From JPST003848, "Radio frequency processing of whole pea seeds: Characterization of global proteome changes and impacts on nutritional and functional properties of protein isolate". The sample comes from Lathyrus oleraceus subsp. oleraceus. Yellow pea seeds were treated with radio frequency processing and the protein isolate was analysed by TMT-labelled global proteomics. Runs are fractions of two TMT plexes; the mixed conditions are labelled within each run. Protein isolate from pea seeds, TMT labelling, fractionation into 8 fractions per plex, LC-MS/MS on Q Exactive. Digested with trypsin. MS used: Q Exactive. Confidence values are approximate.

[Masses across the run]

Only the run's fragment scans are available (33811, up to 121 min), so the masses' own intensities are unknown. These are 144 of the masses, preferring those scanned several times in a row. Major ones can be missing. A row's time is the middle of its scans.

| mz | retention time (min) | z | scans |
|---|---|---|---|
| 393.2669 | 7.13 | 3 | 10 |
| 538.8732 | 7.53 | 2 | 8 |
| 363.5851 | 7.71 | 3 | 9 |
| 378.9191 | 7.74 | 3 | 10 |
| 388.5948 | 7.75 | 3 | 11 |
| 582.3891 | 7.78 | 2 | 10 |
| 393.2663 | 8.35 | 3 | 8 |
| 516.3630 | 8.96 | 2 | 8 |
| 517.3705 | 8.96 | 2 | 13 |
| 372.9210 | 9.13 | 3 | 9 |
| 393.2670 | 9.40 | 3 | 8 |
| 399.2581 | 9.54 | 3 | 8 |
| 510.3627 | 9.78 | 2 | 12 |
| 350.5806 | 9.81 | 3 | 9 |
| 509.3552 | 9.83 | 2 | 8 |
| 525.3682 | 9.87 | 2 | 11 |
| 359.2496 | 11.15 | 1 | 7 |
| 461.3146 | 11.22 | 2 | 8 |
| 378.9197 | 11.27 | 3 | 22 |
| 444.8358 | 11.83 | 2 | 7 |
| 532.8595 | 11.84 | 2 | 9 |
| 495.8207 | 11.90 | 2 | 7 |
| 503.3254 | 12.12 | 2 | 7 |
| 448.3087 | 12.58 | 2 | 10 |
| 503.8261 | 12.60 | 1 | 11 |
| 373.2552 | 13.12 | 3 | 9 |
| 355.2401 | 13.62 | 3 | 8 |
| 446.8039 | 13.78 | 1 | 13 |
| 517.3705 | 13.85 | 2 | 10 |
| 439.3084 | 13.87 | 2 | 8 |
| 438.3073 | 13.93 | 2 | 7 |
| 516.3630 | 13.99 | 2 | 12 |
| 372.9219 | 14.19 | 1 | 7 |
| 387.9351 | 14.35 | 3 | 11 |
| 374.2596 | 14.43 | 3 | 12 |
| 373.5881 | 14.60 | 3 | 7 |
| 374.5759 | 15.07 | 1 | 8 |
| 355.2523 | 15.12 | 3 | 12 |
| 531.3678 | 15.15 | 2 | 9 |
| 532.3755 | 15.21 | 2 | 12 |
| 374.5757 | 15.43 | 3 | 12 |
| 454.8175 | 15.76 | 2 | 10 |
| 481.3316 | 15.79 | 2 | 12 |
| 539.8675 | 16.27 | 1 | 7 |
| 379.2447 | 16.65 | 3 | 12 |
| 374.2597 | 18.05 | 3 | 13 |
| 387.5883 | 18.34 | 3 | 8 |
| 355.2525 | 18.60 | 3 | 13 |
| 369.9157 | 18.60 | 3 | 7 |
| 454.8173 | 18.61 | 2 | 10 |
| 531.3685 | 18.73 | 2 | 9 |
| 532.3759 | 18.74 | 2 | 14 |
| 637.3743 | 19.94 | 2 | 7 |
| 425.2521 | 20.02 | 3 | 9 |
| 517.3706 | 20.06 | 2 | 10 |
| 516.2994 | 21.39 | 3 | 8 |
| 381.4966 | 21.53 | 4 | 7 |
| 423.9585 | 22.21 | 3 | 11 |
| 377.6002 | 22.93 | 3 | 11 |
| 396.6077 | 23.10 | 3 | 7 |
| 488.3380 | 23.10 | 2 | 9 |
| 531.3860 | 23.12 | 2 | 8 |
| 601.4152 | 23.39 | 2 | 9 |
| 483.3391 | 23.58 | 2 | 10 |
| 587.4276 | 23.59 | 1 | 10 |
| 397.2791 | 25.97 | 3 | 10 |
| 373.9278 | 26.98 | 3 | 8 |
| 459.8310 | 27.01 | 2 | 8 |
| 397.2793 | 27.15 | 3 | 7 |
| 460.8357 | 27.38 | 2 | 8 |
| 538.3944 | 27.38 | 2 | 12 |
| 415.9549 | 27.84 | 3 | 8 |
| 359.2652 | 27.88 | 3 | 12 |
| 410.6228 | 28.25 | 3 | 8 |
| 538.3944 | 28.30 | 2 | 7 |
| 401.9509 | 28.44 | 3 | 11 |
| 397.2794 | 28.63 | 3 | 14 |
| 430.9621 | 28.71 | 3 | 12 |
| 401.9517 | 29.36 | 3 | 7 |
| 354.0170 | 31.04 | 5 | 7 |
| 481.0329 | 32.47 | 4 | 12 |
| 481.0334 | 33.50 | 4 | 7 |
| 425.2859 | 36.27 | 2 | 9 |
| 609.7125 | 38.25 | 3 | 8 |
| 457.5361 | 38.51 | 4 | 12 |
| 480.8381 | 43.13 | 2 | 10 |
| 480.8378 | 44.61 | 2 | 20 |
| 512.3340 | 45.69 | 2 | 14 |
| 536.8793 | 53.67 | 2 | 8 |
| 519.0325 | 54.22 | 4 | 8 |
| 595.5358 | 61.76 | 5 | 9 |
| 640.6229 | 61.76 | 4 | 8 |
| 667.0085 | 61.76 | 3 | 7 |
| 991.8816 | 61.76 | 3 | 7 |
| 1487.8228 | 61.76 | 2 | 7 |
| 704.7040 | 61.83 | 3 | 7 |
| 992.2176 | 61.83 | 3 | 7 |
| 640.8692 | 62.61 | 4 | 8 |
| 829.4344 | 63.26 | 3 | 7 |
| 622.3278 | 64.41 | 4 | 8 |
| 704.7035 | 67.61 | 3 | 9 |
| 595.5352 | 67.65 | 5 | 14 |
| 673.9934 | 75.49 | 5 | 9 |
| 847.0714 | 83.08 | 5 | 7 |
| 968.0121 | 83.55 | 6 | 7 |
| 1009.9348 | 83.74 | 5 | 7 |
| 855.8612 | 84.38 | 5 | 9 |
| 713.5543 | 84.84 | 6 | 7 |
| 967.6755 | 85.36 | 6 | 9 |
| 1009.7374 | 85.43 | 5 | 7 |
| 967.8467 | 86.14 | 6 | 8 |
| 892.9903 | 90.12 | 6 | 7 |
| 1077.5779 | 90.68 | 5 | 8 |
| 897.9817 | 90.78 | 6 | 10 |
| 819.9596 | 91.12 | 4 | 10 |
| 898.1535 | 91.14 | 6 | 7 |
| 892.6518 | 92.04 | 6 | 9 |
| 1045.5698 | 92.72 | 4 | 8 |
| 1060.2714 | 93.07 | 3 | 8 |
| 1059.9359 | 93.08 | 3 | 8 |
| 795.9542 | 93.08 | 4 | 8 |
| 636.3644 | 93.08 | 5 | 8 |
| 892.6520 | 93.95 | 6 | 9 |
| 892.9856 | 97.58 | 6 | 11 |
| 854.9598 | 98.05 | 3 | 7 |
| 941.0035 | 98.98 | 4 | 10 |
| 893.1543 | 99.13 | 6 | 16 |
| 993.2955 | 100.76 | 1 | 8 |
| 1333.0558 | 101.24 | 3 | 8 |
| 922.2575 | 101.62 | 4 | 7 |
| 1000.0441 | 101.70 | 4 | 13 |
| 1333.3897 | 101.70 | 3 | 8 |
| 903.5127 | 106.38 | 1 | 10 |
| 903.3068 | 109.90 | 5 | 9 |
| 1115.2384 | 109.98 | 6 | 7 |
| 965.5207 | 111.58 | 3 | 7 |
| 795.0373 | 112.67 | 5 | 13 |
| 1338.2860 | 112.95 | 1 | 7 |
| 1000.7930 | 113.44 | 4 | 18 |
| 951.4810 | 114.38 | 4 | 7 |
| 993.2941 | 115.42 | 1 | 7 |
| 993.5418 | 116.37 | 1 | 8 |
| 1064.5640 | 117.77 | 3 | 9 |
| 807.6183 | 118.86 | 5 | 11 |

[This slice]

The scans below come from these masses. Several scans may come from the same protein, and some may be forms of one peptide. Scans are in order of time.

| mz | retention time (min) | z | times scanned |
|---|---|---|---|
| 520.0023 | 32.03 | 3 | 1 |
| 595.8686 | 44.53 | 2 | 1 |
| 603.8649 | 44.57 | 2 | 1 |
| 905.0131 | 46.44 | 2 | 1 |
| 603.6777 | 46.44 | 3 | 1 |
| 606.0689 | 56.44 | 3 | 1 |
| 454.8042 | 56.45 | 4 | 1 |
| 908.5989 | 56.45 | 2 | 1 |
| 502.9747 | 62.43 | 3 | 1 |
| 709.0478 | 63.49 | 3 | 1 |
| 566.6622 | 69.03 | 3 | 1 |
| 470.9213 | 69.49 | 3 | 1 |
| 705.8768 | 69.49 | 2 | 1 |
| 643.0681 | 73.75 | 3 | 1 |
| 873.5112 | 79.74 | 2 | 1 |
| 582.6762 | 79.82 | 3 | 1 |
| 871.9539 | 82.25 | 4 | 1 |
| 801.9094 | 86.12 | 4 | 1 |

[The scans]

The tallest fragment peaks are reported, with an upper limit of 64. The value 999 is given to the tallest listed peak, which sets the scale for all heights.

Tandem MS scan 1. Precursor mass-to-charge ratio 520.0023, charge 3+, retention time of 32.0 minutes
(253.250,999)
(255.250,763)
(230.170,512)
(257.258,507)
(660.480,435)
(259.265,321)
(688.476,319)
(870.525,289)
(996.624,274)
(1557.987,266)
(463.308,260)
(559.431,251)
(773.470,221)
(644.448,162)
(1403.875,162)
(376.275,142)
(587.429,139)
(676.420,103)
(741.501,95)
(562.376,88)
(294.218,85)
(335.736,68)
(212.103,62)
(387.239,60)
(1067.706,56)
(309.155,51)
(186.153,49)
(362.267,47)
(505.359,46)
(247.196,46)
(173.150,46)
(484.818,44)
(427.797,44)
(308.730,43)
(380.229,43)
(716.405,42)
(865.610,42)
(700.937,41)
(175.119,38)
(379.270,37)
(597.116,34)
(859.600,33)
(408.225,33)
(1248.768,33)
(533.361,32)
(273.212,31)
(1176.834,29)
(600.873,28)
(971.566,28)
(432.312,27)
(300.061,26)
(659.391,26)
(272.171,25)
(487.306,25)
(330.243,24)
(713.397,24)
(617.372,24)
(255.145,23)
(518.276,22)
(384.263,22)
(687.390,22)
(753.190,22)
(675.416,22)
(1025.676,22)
Peak identities: [(230.170, "tag ion"), (294.218, "b1^2"), (309.155, "int PPN"), (335.736, "b2-18^2"), (376.275, "y1"), (384.263, "b3-18^2"), (387.239, "y5^2"), (408.225, "int PPNV"), (463.308, "y2"), (559.431, "a1"), (562.376, "y3"), (587.429, "b1"), (659.391, "y4-17"), (660.480, "a2"), (676.420, "y4"), (688.476, "b2"), (773.470, "y5"), (870.525, "y6"), (971.566, "y7"), (996.624, "b5"), (1557.987, "parent")]
Best candidate: [TMT6plex]-K[TMT6plex]TPPNVSK[TMT6plex] - 0.99
Protein: Protein TIC 55, chloroplastic (TIC55, O49931)

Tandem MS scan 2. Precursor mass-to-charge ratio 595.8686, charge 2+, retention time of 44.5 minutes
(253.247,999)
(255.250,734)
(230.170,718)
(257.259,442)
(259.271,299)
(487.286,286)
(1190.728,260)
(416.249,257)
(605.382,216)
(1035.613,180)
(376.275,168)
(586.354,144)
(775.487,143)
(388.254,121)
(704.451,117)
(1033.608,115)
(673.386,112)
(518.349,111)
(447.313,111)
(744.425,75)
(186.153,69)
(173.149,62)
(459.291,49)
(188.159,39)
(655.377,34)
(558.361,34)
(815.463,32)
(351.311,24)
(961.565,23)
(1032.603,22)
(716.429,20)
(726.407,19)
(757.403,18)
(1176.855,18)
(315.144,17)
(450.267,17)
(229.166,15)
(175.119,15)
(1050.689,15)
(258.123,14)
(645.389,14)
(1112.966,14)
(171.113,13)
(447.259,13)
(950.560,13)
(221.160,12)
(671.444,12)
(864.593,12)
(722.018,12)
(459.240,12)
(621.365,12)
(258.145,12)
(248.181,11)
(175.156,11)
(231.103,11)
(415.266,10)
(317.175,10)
Peak identities: [(230.170, "tag ion"), (258.145, "int AVS"), (376.275, "y1"), (416.249, "b1"), (447.313, "y2"), (459.291, "a2"), (487.286, "b2"), (518.349, "y3"), (558.361, "a3"), (586.354, "b3"), (605.382, "y4"), (645.389, "a4"), (655.377, "b4-18"), (673.386, "b4"), (704.451, "y5"), (716.429, "a5"), (726.407, "b5-18"), (744.425, "b5"), (775.487, "y6"), (815.463, "b6"), (1190.728, "parent")]
Best candidate: [TMT6plex]-WAVSAAK[TMT6plex] - 0.99
Protein: Gfo/Idh/MocA-like oxidoreductase N-terminal domain-containing protein (KIW84_012615, A0A9D5GWY1)

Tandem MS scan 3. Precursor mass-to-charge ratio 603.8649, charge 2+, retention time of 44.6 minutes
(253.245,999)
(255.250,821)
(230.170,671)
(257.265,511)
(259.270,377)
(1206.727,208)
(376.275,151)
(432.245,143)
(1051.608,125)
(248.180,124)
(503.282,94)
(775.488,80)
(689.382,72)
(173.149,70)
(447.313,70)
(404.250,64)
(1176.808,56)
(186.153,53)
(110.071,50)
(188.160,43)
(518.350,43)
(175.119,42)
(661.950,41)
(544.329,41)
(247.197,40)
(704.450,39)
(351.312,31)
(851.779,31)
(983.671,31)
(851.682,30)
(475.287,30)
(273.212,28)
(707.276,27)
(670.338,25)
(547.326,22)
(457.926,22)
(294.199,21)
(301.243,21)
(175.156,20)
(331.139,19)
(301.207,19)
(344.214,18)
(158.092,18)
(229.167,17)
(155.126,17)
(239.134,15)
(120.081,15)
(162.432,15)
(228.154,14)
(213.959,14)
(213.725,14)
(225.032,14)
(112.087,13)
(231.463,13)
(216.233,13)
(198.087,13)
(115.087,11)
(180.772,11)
Peak identities: [(230.170, "tag ion"), (344.214, "y5-17^2"), (376.275, "y1"), (404.250, "a1"), (432.245, "b1"), (447.313, "y2"), (475.287, "a2"), (503.282, "b2"), (518.350, "y3"), (689.382, "b4"), (704.450, "y5"), (775.488, "y6"), (1206.727, "parent")]
Best candidate: [TMT6plex]-W[Oxidation]AVSAAK[TMT6plex] - 0.40
Protein: Gfo/Idh/MocA-like oxidoreductase N-terminal domain-containing protein (KIW84_012615, A0A9D5GWY1), if the peptide is right

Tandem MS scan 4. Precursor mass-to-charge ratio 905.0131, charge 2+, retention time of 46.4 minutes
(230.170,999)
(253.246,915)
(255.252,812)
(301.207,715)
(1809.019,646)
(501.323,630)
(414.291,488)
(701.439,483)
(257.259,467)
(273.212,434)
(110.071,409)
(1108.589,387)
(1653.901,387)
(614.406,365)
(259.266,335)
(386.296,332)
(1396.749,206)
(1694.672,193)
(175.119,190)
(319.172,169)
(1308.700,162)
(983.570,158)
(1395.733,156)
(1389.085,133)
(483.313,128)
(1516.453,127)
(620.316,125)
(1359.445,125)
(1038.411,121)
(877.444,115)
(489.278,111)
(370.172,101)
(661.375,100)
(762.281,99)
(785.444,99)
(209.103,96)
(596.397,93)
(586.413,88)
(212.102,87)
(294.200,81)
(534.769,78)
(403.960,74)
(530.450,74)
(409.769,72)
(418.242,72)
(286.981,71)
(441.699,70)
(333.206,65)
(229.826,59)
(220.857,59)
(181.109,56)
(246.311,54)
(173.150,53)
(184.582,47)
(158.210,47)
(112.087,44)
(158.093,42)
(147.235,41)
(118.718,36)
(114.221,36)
Peak identities: [(110.071, "immonium H"), (112.087, "immonium R-17"), (158.093, "y1-17"), (175.119, "y1"), (181.109, "int HA-28"), (209.103, "int HA"), (212.102, "int PN"), (230.170, "tag ion"), (273.212, "a1"), (301.207, "b1"), (319.172, "y3"), (370.172, "int SPNA"), (386.296, "a2"), (414.291, "b2"), (418.242, "y4"), (483.313, "b3-18"), (489.278, "y5"), (501.323, "b3"), (586.413, "a4"), (596.397, "b4-18"), (614.406, "b4"), (620.316, "int PNASLH"), (701.439, "b5"), (983.570, "b8"), (1108.589, "y11"), (1308.700, "y13"), (1395.733, "y14"), (1809.019, "parent")]
Best candidate: [TMT6plex]-AISLSPNASLHAVGSR - 0.99
Protein: Gfo/Idh/MocA-like oxidoreductase N-terminal domain-containing protein (KIW84_012615, A0A9D5GWY1)

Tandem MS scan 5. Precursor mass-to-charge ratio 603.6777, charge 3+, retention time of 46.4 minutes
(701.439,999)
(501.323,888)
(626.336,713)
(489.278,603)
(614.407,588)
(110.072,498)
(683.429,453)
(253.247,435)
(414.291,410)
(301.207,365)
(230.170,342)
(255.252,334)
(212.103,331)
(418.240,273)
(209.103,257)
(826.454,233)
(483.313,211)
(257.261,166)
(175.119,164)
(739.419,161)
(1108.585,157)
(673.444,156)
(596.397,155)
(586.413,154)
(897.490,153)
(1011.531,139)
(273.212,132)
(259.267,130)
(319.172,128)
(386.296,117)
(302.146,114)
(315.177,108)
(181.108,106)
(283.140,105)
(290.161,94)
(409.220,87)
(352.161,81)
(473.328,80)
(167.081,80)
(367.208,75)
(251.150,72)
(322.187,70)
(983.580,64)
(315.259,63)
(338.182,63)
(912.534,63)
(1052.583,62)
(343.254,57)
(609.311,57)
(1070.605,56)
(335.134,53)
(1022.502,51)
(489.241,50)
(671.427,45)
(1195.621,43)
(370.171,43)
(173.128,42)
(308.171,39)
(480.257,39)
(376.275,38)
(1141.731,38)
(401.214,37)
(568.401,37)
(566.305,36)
Same neutral mass as scan 4, at another charge and at about the same time. Shared peaks include scan 4's b4, b5, b8, y1, y3, y4, y5 and y11.
Peak identities: [(110.072, "immonium H"), (175.119, "y1"), (181.108, "int HA-28"), (209.103, "int HA"), (212.103, "int PN"), (230.170, "tag ion"), (251.150, "int LH"), (273.212, "a1"), (283.140, "int PNA"), (301.207, "b1"), (302.146, "y3-17"), (308.171, "int HAV"), (319.172, "y3"), (322.187, "int LHA"), (338.182, "int SLH"), (370.171, "int SPNA"), (386.296, "a2"), (401.214, "y4-17"), (409.220, "int ASLH"), (414.291, "b2"), (418.240, "y4"), (473.328, "a3"), (483.313, "b3-18"), (489.278, "y5"), (501.323, "b3"), (586.413, "a4"), (596.397, "b4-18"), (609.311, "y6-17"), (614.407, "b4"), (626.336, "y6"), (673.444, "a5"), (683.429, "b5-18"), (701.439, "b5"), (739.419, "y7"), (826.454, "y8"), (897.490, "y9"), (912.534, "b7"), (983.580, "b8"), (1011.531, "y10"), (1052.583, "b9-18"), (1070.605, "b9"), (1108.585, "y11"), (1195.621, "y12")]
Best candidate: [TMT6plex]-AISLSPNASLHAVGSR - 0.99
Protein: Gfo/Idh/MocA-like oxidoreductase N-terminal domain-containing protein (KIW84_012615, A0A9D5GWY1)

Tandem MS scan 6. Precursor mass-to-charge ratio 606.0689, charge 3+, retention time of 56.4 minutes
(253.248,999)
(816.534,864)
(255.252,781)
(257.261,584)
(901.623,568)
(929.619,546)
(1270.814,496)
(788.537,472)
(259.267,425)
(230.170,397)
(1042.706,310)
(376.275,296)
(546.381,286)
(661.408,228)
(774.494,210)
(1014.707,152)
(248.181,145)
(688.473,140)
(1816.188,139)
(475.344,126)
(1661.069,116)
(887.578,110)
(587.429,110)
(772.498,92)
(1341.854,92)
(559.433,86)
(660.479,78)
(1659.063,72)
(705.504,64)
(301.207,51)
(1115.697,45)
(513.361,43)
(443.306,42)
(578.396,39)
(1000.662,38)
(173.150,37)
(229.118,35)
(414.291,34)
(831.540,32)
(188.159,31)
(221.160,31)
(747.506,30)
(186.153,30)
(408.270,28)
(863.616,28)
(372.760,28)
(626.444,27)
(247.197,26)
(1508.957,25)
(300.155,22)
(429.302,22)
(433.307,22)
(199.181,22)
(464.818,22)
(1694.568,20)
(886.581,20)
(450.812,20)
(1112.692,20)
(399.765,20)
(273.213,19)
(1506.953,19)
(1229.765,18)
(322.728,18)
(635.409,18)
Peak identities: [(229.118, "int LD"), (230.170, "tag ion"), (300.155, "int LDA"), (376.275, "y1"), (399.765, "b3-18^2"), (475.344, "y2"), (546.381, "y3"), (559.433, "a1"), (578.396, "b6^2"), (587.429, "b1"), (660.479, "a2"), (661.408, "y4"), (688.473, "b2"), (774.494, "y5"), (788.537, "a3"), (816.534, "b3"), (887.578, "y6"), (901.623, "a4"), (929.619, "b4"), (1000.662, "y7"), (1014.707, "a5"), (1042.706, "b5"), (1229.765, "y9"), (1270.814, "b7"), (1341.854, "b8"), (1816.188, "parent")]
Best candidate: [TMT6plex]-K[TMT6plex]TQLILDAVK[TMT6plex] - 0.99
Protein: Gfo/Idh/MocA-like oxidoreductase N-terminal domain-containing protein (KIW84_012615, A0A9D5GWY1)

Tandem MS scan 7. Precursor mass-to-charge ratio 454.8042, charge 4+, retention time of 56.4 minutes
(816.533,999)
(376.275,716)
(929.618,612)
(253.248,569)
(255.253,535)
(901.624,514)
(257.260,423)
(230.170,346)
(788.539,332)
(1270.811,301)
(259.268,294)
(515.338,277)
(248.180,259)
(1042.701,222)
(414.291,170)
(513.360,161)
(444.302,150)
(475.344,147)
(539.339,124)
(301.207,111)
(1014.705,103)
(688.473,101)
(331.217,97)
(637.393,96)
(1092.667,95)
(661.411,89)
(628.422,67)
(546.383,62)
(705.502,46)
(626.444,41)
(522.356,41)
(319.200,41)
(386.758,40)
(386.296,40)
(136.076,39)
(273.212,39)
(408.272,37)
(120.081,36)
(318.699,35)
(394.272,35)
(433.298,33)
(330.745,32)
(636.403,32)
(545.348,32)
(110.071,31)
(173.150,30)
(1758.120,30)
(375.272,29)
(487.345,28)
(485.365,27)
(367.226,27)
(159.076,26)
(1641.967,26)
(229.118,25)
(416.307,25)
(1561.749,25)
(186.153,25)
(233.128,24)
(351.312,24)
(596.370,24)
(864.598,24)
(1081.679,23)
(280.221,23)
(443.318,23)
The same neutral mass as scan 6, in a different charge state and at about the same time. Shared peaks include that scan's b3, b4, b5, b7, y1, y2, y3 and y4.
Peak identities: [(230.170, "tag ion"), (376.275, "y1"), (475.344, "y2"), (546.383, "y3"), (661.411, "y4"), (688.473, "b2"), (788.539, "a3"), (816.533, "b3"), (901.624, "a4"), (929.618, "b4"), (1014.705, "a5"), (1042.701, "b5"), (1270.811, "b7")]
Best candidate: [TMT6plex]-K[TMT6plex]TQLILDAVK[TMT6plex] - 0.95
Protein: Gfo/Idh/MocA-like oxidoreductase N-terminal domain-containing protein (KIW84_012615, A0A9D5GWY1)

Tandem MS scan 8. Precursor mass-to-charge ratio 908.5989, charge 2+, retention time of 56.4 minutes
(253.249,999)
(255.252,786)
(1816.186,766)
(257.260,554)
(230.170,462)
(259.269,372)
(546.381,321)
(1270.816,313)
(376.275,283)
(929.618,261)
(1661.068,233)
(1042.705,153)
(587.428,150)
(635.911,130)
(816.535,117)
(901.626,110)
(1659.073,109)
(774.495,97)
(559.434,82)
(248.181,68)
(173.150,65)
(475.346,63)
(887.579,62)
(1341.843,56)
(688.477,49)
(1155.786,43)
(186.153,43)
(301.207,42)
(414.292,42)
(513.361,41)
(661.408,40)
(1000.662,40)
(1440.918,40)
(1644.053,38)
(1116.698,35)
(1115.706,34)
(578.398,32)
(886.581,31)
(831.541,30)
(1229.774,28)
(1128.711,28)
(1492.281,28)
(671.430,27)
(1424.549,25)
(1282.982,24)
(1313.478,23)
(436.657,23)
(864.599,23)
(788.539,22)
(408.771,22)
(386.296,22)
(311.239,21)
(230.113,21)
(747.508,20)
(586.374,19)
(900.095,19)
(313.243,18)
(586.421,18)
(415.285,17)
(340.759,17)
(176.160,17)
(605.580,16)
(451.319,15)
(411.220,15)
The same neutral mass as scan 6, at another charge and at about the same time. Shared peaks include scan 6's y1, y2, y3, y4, y5, y6, y7 and y9.
Peak identities: [(230.170, "tag ion"), (376.275, "y1"), (475.346, "y2"), (546.381, "y3"), (559.434, "a1"), (578.398, "b6^2"), (587.428, "b1"), (635.911, "b7^2"), (661.408, "y4"), (671.430, "b8^2"), (688.477, "b2"), (774.495, "y5"), (788.539, "a3"), (816.535, "b3"), (887.579, "y6"), (901.626, "a4"), (929.618, "b4"), (1000.662, "y7"), (1042.705, "b5"), (1128.711, "y8"), (1155.786, "b6"), (1229.774, "y9"), (1270.816, "b7"), (1341.843, "b8"), (1440.918, "b9"), (1816.186, "parent")]
Best candidate: [TMT6plex]-K[TMT6plex]TQLILDAVK[TMT6plex] - 0.99
Protein: Gfo/Idh/MocA-like oxidoreductase N-terminal domain-containing protein (KIW84_012615, A0A9D5GWY1)

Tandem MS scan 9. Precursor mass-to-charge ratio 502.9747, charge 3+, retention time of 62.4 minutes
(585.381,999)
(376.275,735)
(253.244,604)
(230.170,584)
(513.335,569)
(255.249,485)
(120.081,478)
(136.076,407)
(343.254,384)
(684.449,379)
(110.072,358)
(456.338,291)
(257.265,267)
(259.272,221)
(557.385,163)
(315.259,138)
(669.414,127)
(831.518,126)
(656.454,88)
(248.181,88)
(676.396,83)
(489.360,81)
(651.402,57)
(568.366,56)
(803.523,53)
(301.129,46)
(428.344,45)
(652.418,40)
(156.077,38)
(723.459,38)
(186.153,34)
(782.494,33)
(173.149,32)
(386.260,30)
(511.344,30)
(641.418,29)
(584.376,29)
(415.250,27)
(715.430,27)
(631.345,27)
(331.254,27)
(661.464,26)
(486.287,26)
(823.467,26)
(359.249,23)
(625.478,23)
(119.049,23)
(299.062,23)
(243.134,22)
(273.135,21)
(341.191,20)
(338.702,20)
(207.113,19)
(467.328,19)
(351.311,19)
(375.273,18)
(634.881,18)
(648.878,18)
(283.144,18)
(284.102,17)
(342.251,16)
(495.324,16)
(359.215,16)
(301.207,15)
Peak identities: [(110.072, "immonium H"), (120.081, "immonium F"), (136.076, "immonium Y"), (230.170, "tag ion"), (243.134, "int LE"), (273.135, "int YH-28"), (301.129, "int YH"), (315.259, "a1"), (338.702, "y3^2"), (343.254, "b1"), (359.249, "y1-17"), (376.275, "y1"), (428.344, "a2"), (456.338, "b2"), (495.324, "y2-18"), (513.335, "y2"), (557.385, "a3"), (585.381, "b3"), (656.454, "a4"), (676.396, "y3"), (684.449, "b4"), (803.523, "a5"), (823.467, "y4"), (831.518, "b5")]
Best candidate: [TMT6plex]-LLEVFYHK[TMT6plex] - 0.99
Protein: ubiquitinyl hydrolase 1 (KIW84_053216, A0A9D4WSE1)

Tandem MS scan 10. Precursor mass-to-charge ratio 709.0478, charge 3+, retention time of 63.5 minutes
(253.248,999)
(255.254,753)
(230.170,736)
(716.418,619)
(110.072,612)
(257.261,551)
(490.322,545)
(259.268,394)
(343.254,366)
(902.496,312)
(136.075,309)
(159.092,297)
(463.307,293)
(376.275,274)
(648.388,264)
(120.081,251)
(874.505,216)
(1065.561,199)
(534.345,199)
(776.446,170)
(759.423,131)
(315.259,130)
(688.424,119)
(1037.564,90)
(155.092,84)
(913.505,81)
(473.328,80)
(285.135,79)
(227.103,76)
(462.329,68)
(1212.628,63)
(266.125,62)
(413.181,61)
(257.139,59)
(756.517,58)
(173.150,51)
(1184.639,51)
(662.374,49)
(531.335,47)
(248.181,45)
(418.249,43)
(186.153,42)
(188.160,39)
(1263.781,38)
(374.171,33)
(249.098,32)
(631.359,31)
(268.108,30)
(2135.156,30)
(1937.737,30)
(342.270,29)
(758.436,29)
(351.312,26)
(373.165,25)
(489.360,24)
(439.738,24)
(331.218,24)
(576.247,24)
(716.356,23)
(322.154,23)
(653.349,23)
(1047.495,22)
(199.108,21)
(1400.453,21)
Peak identities: [(110.072, "immonium H"), (120.081, "immonium F"), (136.075, "immonium Y"), (159.092, "immonium W"), (199.108, "int PE-28"), (227.103, "int PE"), (230.170, "tag ion"), (257.139, "int FH-28"), (266.125, "int HQ"), (285.135, "int FH"), (315.259, "a1"), (343.254, "b1"), (374.171, "int FPE"), (376.275, "y1"), (413.181, "int PEW"), (462.329, "a2"), (463.307, "y2"), (490.322, "b2"), (534.345, "y3"), (576.247, "int PEWY"), (631.359, "y4-17"), (648.388, "y4"), (688.424, "a4"), (716.418, "b4"), (758.436, "y5-18"), (759.423, "y5-17"), (776.446, "y5"), (874.505, "a5"), (902.496, "b5"), (913.505, "y6"), (1037.564, "a6"), (1065.561, "b6"), (1184.639, "a7"), (1212.628, "b7")]
Best candidate: [TMT6plex]-LFPEWYFHQNASK[TMT6plex] - 0.99
Protein: Protein TIC 55, chloroplastic (TIC55, O49931)

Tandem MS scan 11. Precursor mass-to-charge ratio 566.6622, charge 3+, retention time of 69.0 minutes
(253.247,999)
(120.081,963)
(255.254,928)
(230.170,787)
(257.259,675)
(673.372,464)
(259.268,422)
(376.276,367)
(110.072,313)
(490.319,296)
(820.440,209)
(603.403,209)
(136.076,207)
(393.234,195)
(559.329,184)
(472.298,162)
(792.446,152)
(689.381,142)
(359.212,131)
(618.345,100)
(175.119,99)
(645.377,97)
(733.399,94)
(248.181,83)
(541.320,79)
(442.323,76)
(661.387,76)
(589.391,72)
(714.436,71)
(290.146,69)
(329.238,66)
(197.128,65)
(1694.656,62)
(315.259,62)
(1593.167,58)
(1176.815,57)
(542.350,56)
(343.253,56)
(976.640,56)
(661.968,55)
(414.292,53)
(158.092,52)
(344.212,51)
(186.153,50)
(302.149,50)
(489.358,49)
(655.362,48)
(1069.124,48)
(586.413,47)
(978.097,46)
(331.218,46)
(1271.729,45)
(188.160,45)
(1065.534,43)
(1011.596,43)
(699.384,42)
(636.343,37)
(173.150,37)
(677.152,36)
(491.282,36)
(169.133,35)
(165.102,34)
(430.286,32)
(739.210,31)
Peak identities: [(120.081, "immonium F"), (230.170, "tag ion"), (331.218, "a1"), (359.212, "b1"), (376.276, "y1"), (472.298, "b2"), (490.319, "y2"), (541.320, "b3-18"), (559.329, "b3"), (603.403, "y3"), (645.377, "a4"), (655.362, "b4-18"), (673.372, "b4"), (714.436, "y4-17"), (792.446, "a5"), (820.440, "b5")]
Best candidate: [TMT6plex]-ELSNFFQINK[TMT6plex] - 0.99
Protein: Peptidase M16C associated domain-containing protein (KIW84_046508, A0A9D4XR61)

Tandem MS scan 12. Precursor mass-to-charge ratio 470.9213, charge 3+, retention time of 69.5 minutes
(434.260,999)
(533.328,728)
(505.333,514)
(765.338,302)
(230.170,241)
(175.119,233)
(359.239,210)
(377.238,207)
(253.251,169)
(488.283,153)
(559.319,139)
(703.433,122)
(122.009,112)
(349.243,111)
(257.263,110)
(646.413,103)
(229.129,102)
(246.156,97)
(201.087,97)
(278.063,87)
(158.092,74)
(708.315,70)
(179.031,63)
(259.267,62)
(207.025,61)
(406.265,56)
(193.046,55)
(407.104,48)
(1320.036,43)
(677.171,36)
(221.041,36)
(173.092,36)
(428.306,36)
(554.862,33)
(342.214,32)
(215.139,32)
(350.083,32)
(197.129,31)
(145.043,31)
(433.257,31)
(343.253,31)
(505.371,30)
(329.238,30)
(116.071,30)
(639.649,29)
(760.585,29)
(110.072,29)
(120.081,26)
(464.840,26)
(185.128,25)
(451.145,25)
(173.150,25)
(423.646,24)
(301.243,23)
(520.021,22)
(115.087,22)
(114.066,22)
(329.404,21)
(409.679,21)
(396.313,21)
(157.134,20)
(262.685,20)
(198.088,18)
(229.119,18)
Peak identities: [(120.081, "immonium F"), (157.134, "int IA-28"), (158.092, "y1-17"), (173.092, "int AE-28"), (175.119, "y1"), (179.031, "int GC[+45.9877]-28"), (185.128, "int IA"), (193.046, "int C[+45.9877]A-28"), (201.087, "int AE"), (207.025, "int GC[+45.9877]"), (221.041, "int C[+45.9877]A"), (229.129, "y2-17"), (230.170, "tag ion"), (246.156, "y2"), (278.063, "int GC[+45.9877]A"), (342.214, "y3-17"), (349.243, "a1"), (350.083, "int C[+45.9877]AE"), (359.239, "y3"), (377.238, "b1"), (406.265, "a2"), (407.104, "int GC[+45.9877]AE"), (434.260, "b2"), (488.283, "y4"), (505.333, "a3"), (533.328, "b3"), (559.319, "y5"), (646.413, "b4"), (703.433, "b5"), (708.315, "y6"), (765.338, "y7")]
Best candidate: [+229.1629]-FGVIGC[+45.9877]AEIAR - 0.90
Protein: Gfo/Idh/MocA-like oxidoreductase N-terminal domain-containing protein (KIW84_012615, A0A9D5GWY1)

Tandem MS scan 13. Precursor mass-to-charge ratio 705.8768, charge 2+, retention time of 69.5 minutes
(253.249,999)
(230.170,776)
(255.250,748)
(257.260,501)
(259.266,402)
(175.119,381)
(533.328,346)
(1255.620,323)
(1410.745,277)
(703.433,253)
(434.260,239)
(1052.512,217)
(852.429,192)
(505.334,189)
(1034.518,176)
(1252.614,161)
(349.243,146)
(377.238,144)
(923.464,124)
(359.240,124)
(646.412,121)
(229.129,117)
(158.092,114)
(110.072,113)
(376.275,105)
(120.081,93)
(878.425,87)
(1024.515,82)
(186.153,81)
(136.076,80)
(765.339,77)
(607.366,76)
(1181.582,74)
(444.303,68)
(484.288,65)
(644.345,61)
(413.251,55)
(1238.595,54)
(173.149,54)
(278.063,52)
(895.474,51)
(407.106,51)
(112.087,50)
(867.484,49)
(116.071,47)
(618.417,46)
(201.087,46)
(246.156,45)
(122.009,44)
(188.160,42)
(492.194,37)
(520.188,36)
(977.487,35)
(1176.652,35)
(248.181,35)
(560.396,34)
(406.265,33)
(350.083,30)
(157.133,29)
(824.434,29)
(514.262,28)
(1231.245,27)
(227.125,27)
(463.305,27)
Same neutral mass as scan 12, at another charge and at about the same time. Recurring here: that scan's b2, b3, b4, b5, y1, y2, y3 and y7.
Peak identities: [(112.087, "immonium R-17"), (120.081, "immonium F"), (158.092, "y1-17"), (175.119, "y1"), (229.129, "y2-17"), (230.170, "tag ion"), (246.156, "y2"), (278.063, "int GC[+45.9877]A"), (349.243, "a1"), (350.083, "int C[+45.9877]AE"), (359.240, "y3"), (377.238, "b1"), (406.265, "a2"), (407.106, "int GC[+45.9877]AE"), (434.260, "b2"), (505.334, "a3"), (533.328, "b3"), (618.417, "a4"), (646.412, "b4"), (703.433, "b5"), (765.339, "y7"), (824.434, "a6"), (852.429, "b6"), (878.425, "y8"), (895.474, "a7"), (923.464, "b7"), (977.487, "y9"), (1024.515, "a8"), (1034.518, "y10"), (1052.512, "b8"), (1410.745, "parent")]
Best candidate: [+229.1629]-FGVIGC[+45.9877]AEIAR - 0.90
Protein: Gfo/Idh/MocA-like oxidoreductase N-terminal domain-containing protein (KIW84_012615, A0A9D5GWY1)

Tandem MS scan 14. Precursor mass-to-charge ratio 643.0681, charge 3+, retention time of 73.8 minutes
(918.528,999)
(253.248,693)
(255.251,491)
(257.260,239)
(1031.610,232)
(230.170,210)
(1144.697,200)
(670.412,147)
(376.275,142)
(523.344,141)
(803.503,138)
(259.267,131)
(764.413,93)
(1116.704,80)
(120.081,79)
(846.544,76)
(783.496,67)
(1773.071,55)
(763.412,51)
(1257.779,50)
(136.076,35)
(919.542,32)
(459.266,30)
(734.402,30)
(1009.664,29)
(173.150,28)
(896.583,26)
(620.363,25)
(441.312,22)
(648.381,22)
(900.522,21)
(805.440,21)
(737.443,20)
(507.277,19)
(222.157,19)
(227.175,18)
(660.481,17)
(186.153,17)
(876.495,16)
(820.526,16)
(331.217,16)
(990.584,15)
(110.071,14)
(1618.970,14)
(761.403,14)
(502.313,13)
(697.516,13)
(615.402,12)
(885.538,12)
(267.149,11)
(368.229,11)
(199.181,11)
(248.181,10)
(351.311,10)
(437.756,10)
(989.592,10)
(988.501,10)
Peak identities: [(120.081, "immonium F"), (199.181, "int IL-28"), (227.175, "int IL"), (230.170, "tag ion"), (331.217, "b1"), (376.275, "y1"), (523.344, "y2"), (620.363, "y8^2"), (660.481, "a2"), (670.412, "y3"), (783.496, "y4"), (803.503, "b3"), (896.583, "y5"), (900.522, "b4-18"), (918.528, "b4"), (1009.664, "y6"), (1031.610, "b5"), (1116.704, "a6"), (1144.697, "b6"), (1257.779, "b7")]
Best candidate: [TMT6plex]-TK[TMT6plex]DDILLFFK[TMT6plex] - 0.99
Protein: ubiquitinyl hydrolase 1 (KIW84_053216, A0A9D4WSE1)

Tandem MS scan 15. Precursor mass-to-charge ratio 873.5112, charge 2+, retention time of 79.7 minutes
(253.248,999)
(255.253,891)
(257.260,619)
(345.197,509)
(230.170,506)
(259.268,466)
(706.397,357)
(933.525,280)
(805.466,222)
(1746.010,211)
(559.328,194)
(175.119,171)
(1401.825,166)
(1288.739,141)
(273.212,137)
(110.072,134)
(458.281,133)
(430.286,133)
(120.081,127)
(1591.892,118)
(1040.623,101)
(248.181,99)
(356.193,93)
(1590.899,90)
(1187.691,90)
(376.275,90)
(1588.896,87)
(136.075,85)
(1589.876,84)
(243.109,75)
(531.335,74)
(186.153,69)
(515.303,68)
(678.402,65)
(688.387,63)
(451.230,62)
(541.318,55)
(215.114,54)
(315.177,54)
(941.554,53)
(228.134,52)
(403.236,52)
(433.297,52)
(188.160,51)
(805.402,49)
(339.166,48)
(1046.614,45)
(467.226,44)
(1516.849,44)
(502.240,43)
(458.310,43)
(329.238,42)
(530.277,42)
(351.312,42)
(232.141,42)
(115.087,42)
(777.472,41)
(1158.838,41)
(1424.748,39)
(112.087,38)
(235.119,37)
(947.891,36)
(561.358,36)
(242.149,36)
Peak identities: [(112.087, "immonium R-17"), (120.081, "immonium F"), (175.119, "y1"), (215.114, "y2-17"), (230.170, "tag ion"), (232.141, "y2"), (345.197, "b1"), (356.193, "int QLN"), (430.286, "a2"), (458.281, "b2"), (458.310, "y4"), (531.335, "a3"), (541.318, "b3-18"), (559.328, "b3"), (678.402, "a4"), (688.387, "b4-18"), (706.397, "b4"), (777.472, "a5"), (805.466, "b5"), (933.525, "b6"), (941.554, "y8"), (1040.623, "y9"), (1046.614, "b7"), (1187.691, "y10"), (1288.739, "y11"), (1401.825, "y12"), (1746.010, "parent")]
Best candidate: [TMT6plex]-DLTFVQLNQLIGR - 0.99
Protein: Peptidase M16C associated domain-containing protein (KIW84_046508, A0A9D4XR61)

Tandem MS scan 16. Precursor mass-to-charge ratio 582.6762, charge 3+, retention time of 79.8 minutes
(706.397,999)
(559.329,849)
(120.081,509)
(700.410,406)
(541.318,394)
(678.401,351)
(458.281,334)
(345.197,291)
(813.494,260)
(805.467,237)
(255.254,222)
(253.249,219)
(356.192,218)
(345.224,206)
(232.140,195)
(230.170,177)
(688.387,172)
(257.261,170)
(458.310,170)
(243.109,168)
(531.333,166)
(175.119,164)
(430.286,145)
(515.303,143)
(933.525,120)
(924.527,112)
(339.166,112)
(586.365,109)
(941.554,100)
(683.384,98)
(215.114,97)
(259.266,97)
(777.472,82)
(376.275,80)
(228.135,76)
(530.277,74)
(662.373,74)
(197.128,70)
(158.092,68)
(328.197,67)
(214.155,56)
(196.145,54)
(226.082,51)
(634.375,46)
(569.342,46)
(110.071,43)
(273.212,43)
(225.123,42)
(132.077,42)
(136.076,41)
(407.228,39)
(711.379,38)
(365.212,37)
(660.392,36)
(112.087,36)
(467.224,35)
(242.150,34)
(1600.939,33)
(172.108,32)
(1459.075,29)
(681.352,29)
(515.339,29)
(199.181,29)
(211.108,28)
The same neutral mass as scan 15, in a different charge state and at about the same time. Recurring here: scan 15's b3, b4, b5, b6, y1, y2, y4 and y8.
Peak identities: [(112.087, "immonium R-17"), (120.081, "immonium F"), (158.092, "y1-17"), (175.119, "y1"), (214.155, "int QL-28"), (215.114, "y2-17"), (228.135, "int VQ"), (230.170, "tag ion"), (232.140, "y2"), (242.150, "int QL"), (243.109, "int NQ"), (328.197, "y3-17"), (345.197, "b1"), (345.224, "y3"), (356.192, "int QLN"), (430.286, "a2"), (458.281, "b2"), (458.310, "y4"), (531.333, "a3"), (541.318, "b3-18"), (559.329, "b3"), (569.342, "y5-17"), (586.365, "y5"), (678.401, "a4"), (683.384, "y6-17"), (688.387, "b4-18"), (700.410, "y6"), (706.397, "b4"), (777.472, "a5"), (805.467, "b5"), (813.494, "y7"), (924.527, "y8-17"), (933.525, "b6"), (941.554, "y8")]
Best candidate: [TMT6plex]-DLTFVQLNQLIGR - 0.99
Protein: Peptidase M16C associated domain-containing protein (KIW84_046508, A0A9D4XR61)

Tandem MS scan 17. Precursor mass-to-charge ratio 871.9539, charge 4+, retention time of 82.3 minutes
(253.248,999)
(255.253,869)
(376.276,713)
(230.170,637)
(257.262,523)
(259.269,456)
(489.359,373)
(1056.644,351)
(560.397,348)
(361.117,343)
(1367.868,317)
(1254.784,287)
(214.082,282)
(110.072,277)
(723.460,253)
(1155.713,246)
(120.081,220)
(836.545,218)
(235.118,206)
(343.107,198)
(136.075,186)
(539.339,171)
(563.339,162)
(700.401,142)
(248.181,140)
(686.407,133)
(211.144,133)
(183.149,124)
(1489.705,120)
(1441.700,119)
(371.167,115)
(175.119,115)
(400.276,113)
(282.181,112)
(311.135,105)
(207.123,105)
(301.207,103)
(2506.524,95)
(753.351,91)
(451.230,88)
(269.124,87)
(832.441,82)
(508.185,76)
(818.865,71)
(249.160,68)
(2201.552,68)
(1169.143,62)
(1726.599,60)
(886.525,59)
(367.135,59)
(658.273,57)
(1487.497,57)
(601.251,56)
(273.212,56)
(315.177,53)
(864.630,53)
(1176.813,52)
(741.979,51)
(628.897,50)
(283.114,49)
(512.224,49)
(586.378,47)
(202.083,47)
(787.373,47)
Peak identities: [(110.072, "immonium H"), (120.081, "immonium F"), (136.075, "immonium Y"), (230.170, "tag ion"), (273.212, "a1"), (301.207, "b1"), (376.276, "y1"), (400.276, "b2"), (539.339, "y2"), (563.339, "b3"), (686.407, "y3"), (700.401, "b4"), (886.525, "y5")]
Best candidate: [TMT6plex]-AVYHM[Oxidation]PTTENDMPSGSIPLALQSLFYK[TMT6plex] - 0.60; else [TMT6plex]-AVYHMPTTENDM[Oxidation]PSGSIPLALQSLFYK[TMT6plex] - 0.30
Protein: ubiquitinyl hydrolase 1 (KIW84_053216, A0A9D4WSE1)

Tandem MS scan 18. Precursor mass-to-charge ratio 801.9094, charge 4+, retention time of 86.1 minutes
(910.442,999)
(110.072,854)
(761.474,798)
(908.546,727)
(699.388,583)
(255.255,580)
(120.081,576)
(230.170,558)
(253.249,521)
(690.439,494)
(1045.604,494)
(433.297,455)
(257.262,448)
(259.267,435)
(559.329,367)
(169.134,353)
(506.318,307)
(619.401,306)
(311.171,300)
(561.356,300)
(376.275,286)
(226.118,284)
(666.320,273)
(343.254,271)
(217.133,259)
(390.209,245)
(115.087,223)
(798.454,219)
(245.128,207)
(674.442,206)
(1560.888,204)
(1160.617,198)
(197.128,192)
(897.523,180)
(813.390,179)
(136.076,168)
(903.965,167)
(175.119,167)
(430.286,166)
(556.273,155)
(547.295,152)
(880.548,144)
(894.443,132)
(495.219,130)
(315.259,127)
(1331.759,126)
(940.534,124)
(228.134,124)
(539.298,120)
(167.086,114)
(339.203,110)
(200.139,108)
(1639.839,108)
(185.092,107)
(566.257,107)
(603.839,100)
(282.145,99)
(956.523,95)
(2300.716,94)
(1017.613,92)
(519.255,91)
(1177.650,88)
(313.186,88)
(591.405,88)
Peak identities: -
Best candidate: unidentified

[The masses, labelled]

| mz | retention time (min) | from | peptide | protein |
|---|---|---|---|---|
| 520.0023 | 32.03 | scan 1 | [TMT6plex]-K[TMT6plex]TPPNVSK[TMT6plex] | TIC55 |
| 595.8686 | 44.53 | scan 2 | [TMT6plex]-WAVSAAK[TMT6plex] | Gfo/Idh/MocA-like oxidoreductase N-terminal domain-containing protein (A0A9D5GWY1) |
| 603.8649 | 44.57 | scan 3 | [TMT6plex]-W[Oxidation]AVSAAK[TMT6plex] (only a guess) | Gfo/Idh/MocA-like oxidoreductase N-terminal domain-containing protein (A0A9D5GWY1), if the peptide is right |
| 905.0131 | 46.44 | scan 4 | [TMT6plex]-AISLSPNASLHAVGSR | Gfo/Idh/MocA-like oxidoreductase N-terminal domain-containing protein (A0A9D5GWY1) |
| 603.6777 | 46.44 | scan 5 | [TMT6plex]-AISLSPNASLHAVGSR | Gfo/Idh/MocA-like oxidoreductase N-terminal domain-containing protein (A0A9D5GWY1) |
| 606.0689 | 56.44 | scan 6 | [TMT6plex]-K[TMT6plex]TQLILDAVK[TMT6plex] | Gfo/Idh/MocA-like oxidoreductase N-terminal domain-containing protein (A0A9D5GWY1) |
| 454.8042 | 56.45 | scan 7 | [TMT6plex]-K[TMT6plex]TQLILDAVK[TMT6plex] | Gfo/Idh/MocA-like oxidoreductase N-terminal domain-containing protein (A0A9D5GWY1) |
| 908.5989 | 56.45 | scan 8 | [TMT6plex]-K[TMT6plex]TQLILDAVK[TMT6plex] | Gfo/Idh/MocA-like oxidoreductase N-terminal domain-containing protein (A0A9D5GWY1) |
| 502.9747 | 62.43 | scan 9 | [TMT6plex]-LLEVFYHK[TMT6plex] | ubiquitinyl hydrolase 1 (A0A9D4WSE1) |
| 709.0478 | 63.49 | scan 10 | [TMT6plex]-LFPEWYFHQNASK[TMT6plex] | TIC55 |
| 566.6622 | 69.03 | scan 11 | [TMT6plex]-ELSNFFQINK[TMT6plex] | Peptidase M16C associated domain-containing protein (A0A9D4XR61) |
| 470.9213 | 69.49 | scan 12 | [+229.1629]-FGVIGC[+45.9877]AEIAR | Gfo/Idh/MocA-like oxidoreductase N-terminal domain-containing protein (A0A9D5GWY1) |
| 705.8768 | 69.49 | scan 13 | [+229.1629]-FGVIGC[+45.9877]AEIAR | Gfo/Idh/MocA-like oxidoreductase N-terminal domain-containing protein (A0A9D5GWY1) |
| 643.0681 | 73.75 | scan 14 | [TMT6plex]-TK[TMT6plex]DDILLFFK[TMT6plex] | ubiquitinyl hydrolase 1 (A0A9D4WSE1) |
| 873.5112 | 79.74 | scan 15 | [TMT6plex]-DLTFVQLNQLIGR | Peptidase M16C associated domain-containing protein (A0A9D4XR61) |
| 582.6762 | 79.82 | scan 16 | [TMT6plex]-DLTFVQLNQLIGR | Peptidase M16C associated domain-containing protein (A0A9D4XR61) |
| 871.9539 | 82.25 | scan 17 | [TMT6plex]-AVYHM[Oxidation]PTTENDMPSGSIPLALQSLFYK[TMT6plex] (site uncertain) | ubiquitinyl hydrolase 1 (A0A9D4WSE1) |
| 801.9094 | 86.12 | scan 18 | unassigned | - |

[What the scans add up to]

- Scans 1 and 10: 2 peptides of Protein TIC 55, chloroplastic (TIC55, O49931). These scans cover residues 213-220 and 360-372 of its 553 residues.
- Scans 2, 4, 5, 6, 7, 8, 12 and 13: 4 peptides of Gfo/Idh/MocA-like oxidoreductase N-terminal domain-containing protein (KIW84_012615, A0A9D5GWY1). These scans cover residues 9-19, 24-39, 87-93 and 338-347 of its 361 residues. Scan 3 may belong here too.
- Scans 9, 14 and 17: 3 peptides of ubiquitinyl hydrolase 1 (KIW84_053216, A0A9D4WSE1). These scans cover residues 225-251, 687-696 and 951-958 of its 1118 residues.
- Scans 11, 15 and 16: 2 peptides of Peptidase M16C associated domain-containing protein (KIW84_046508, A0A9D4XR61). These scans cover residues 677-689 and 1054-1063 of its 1065 residues.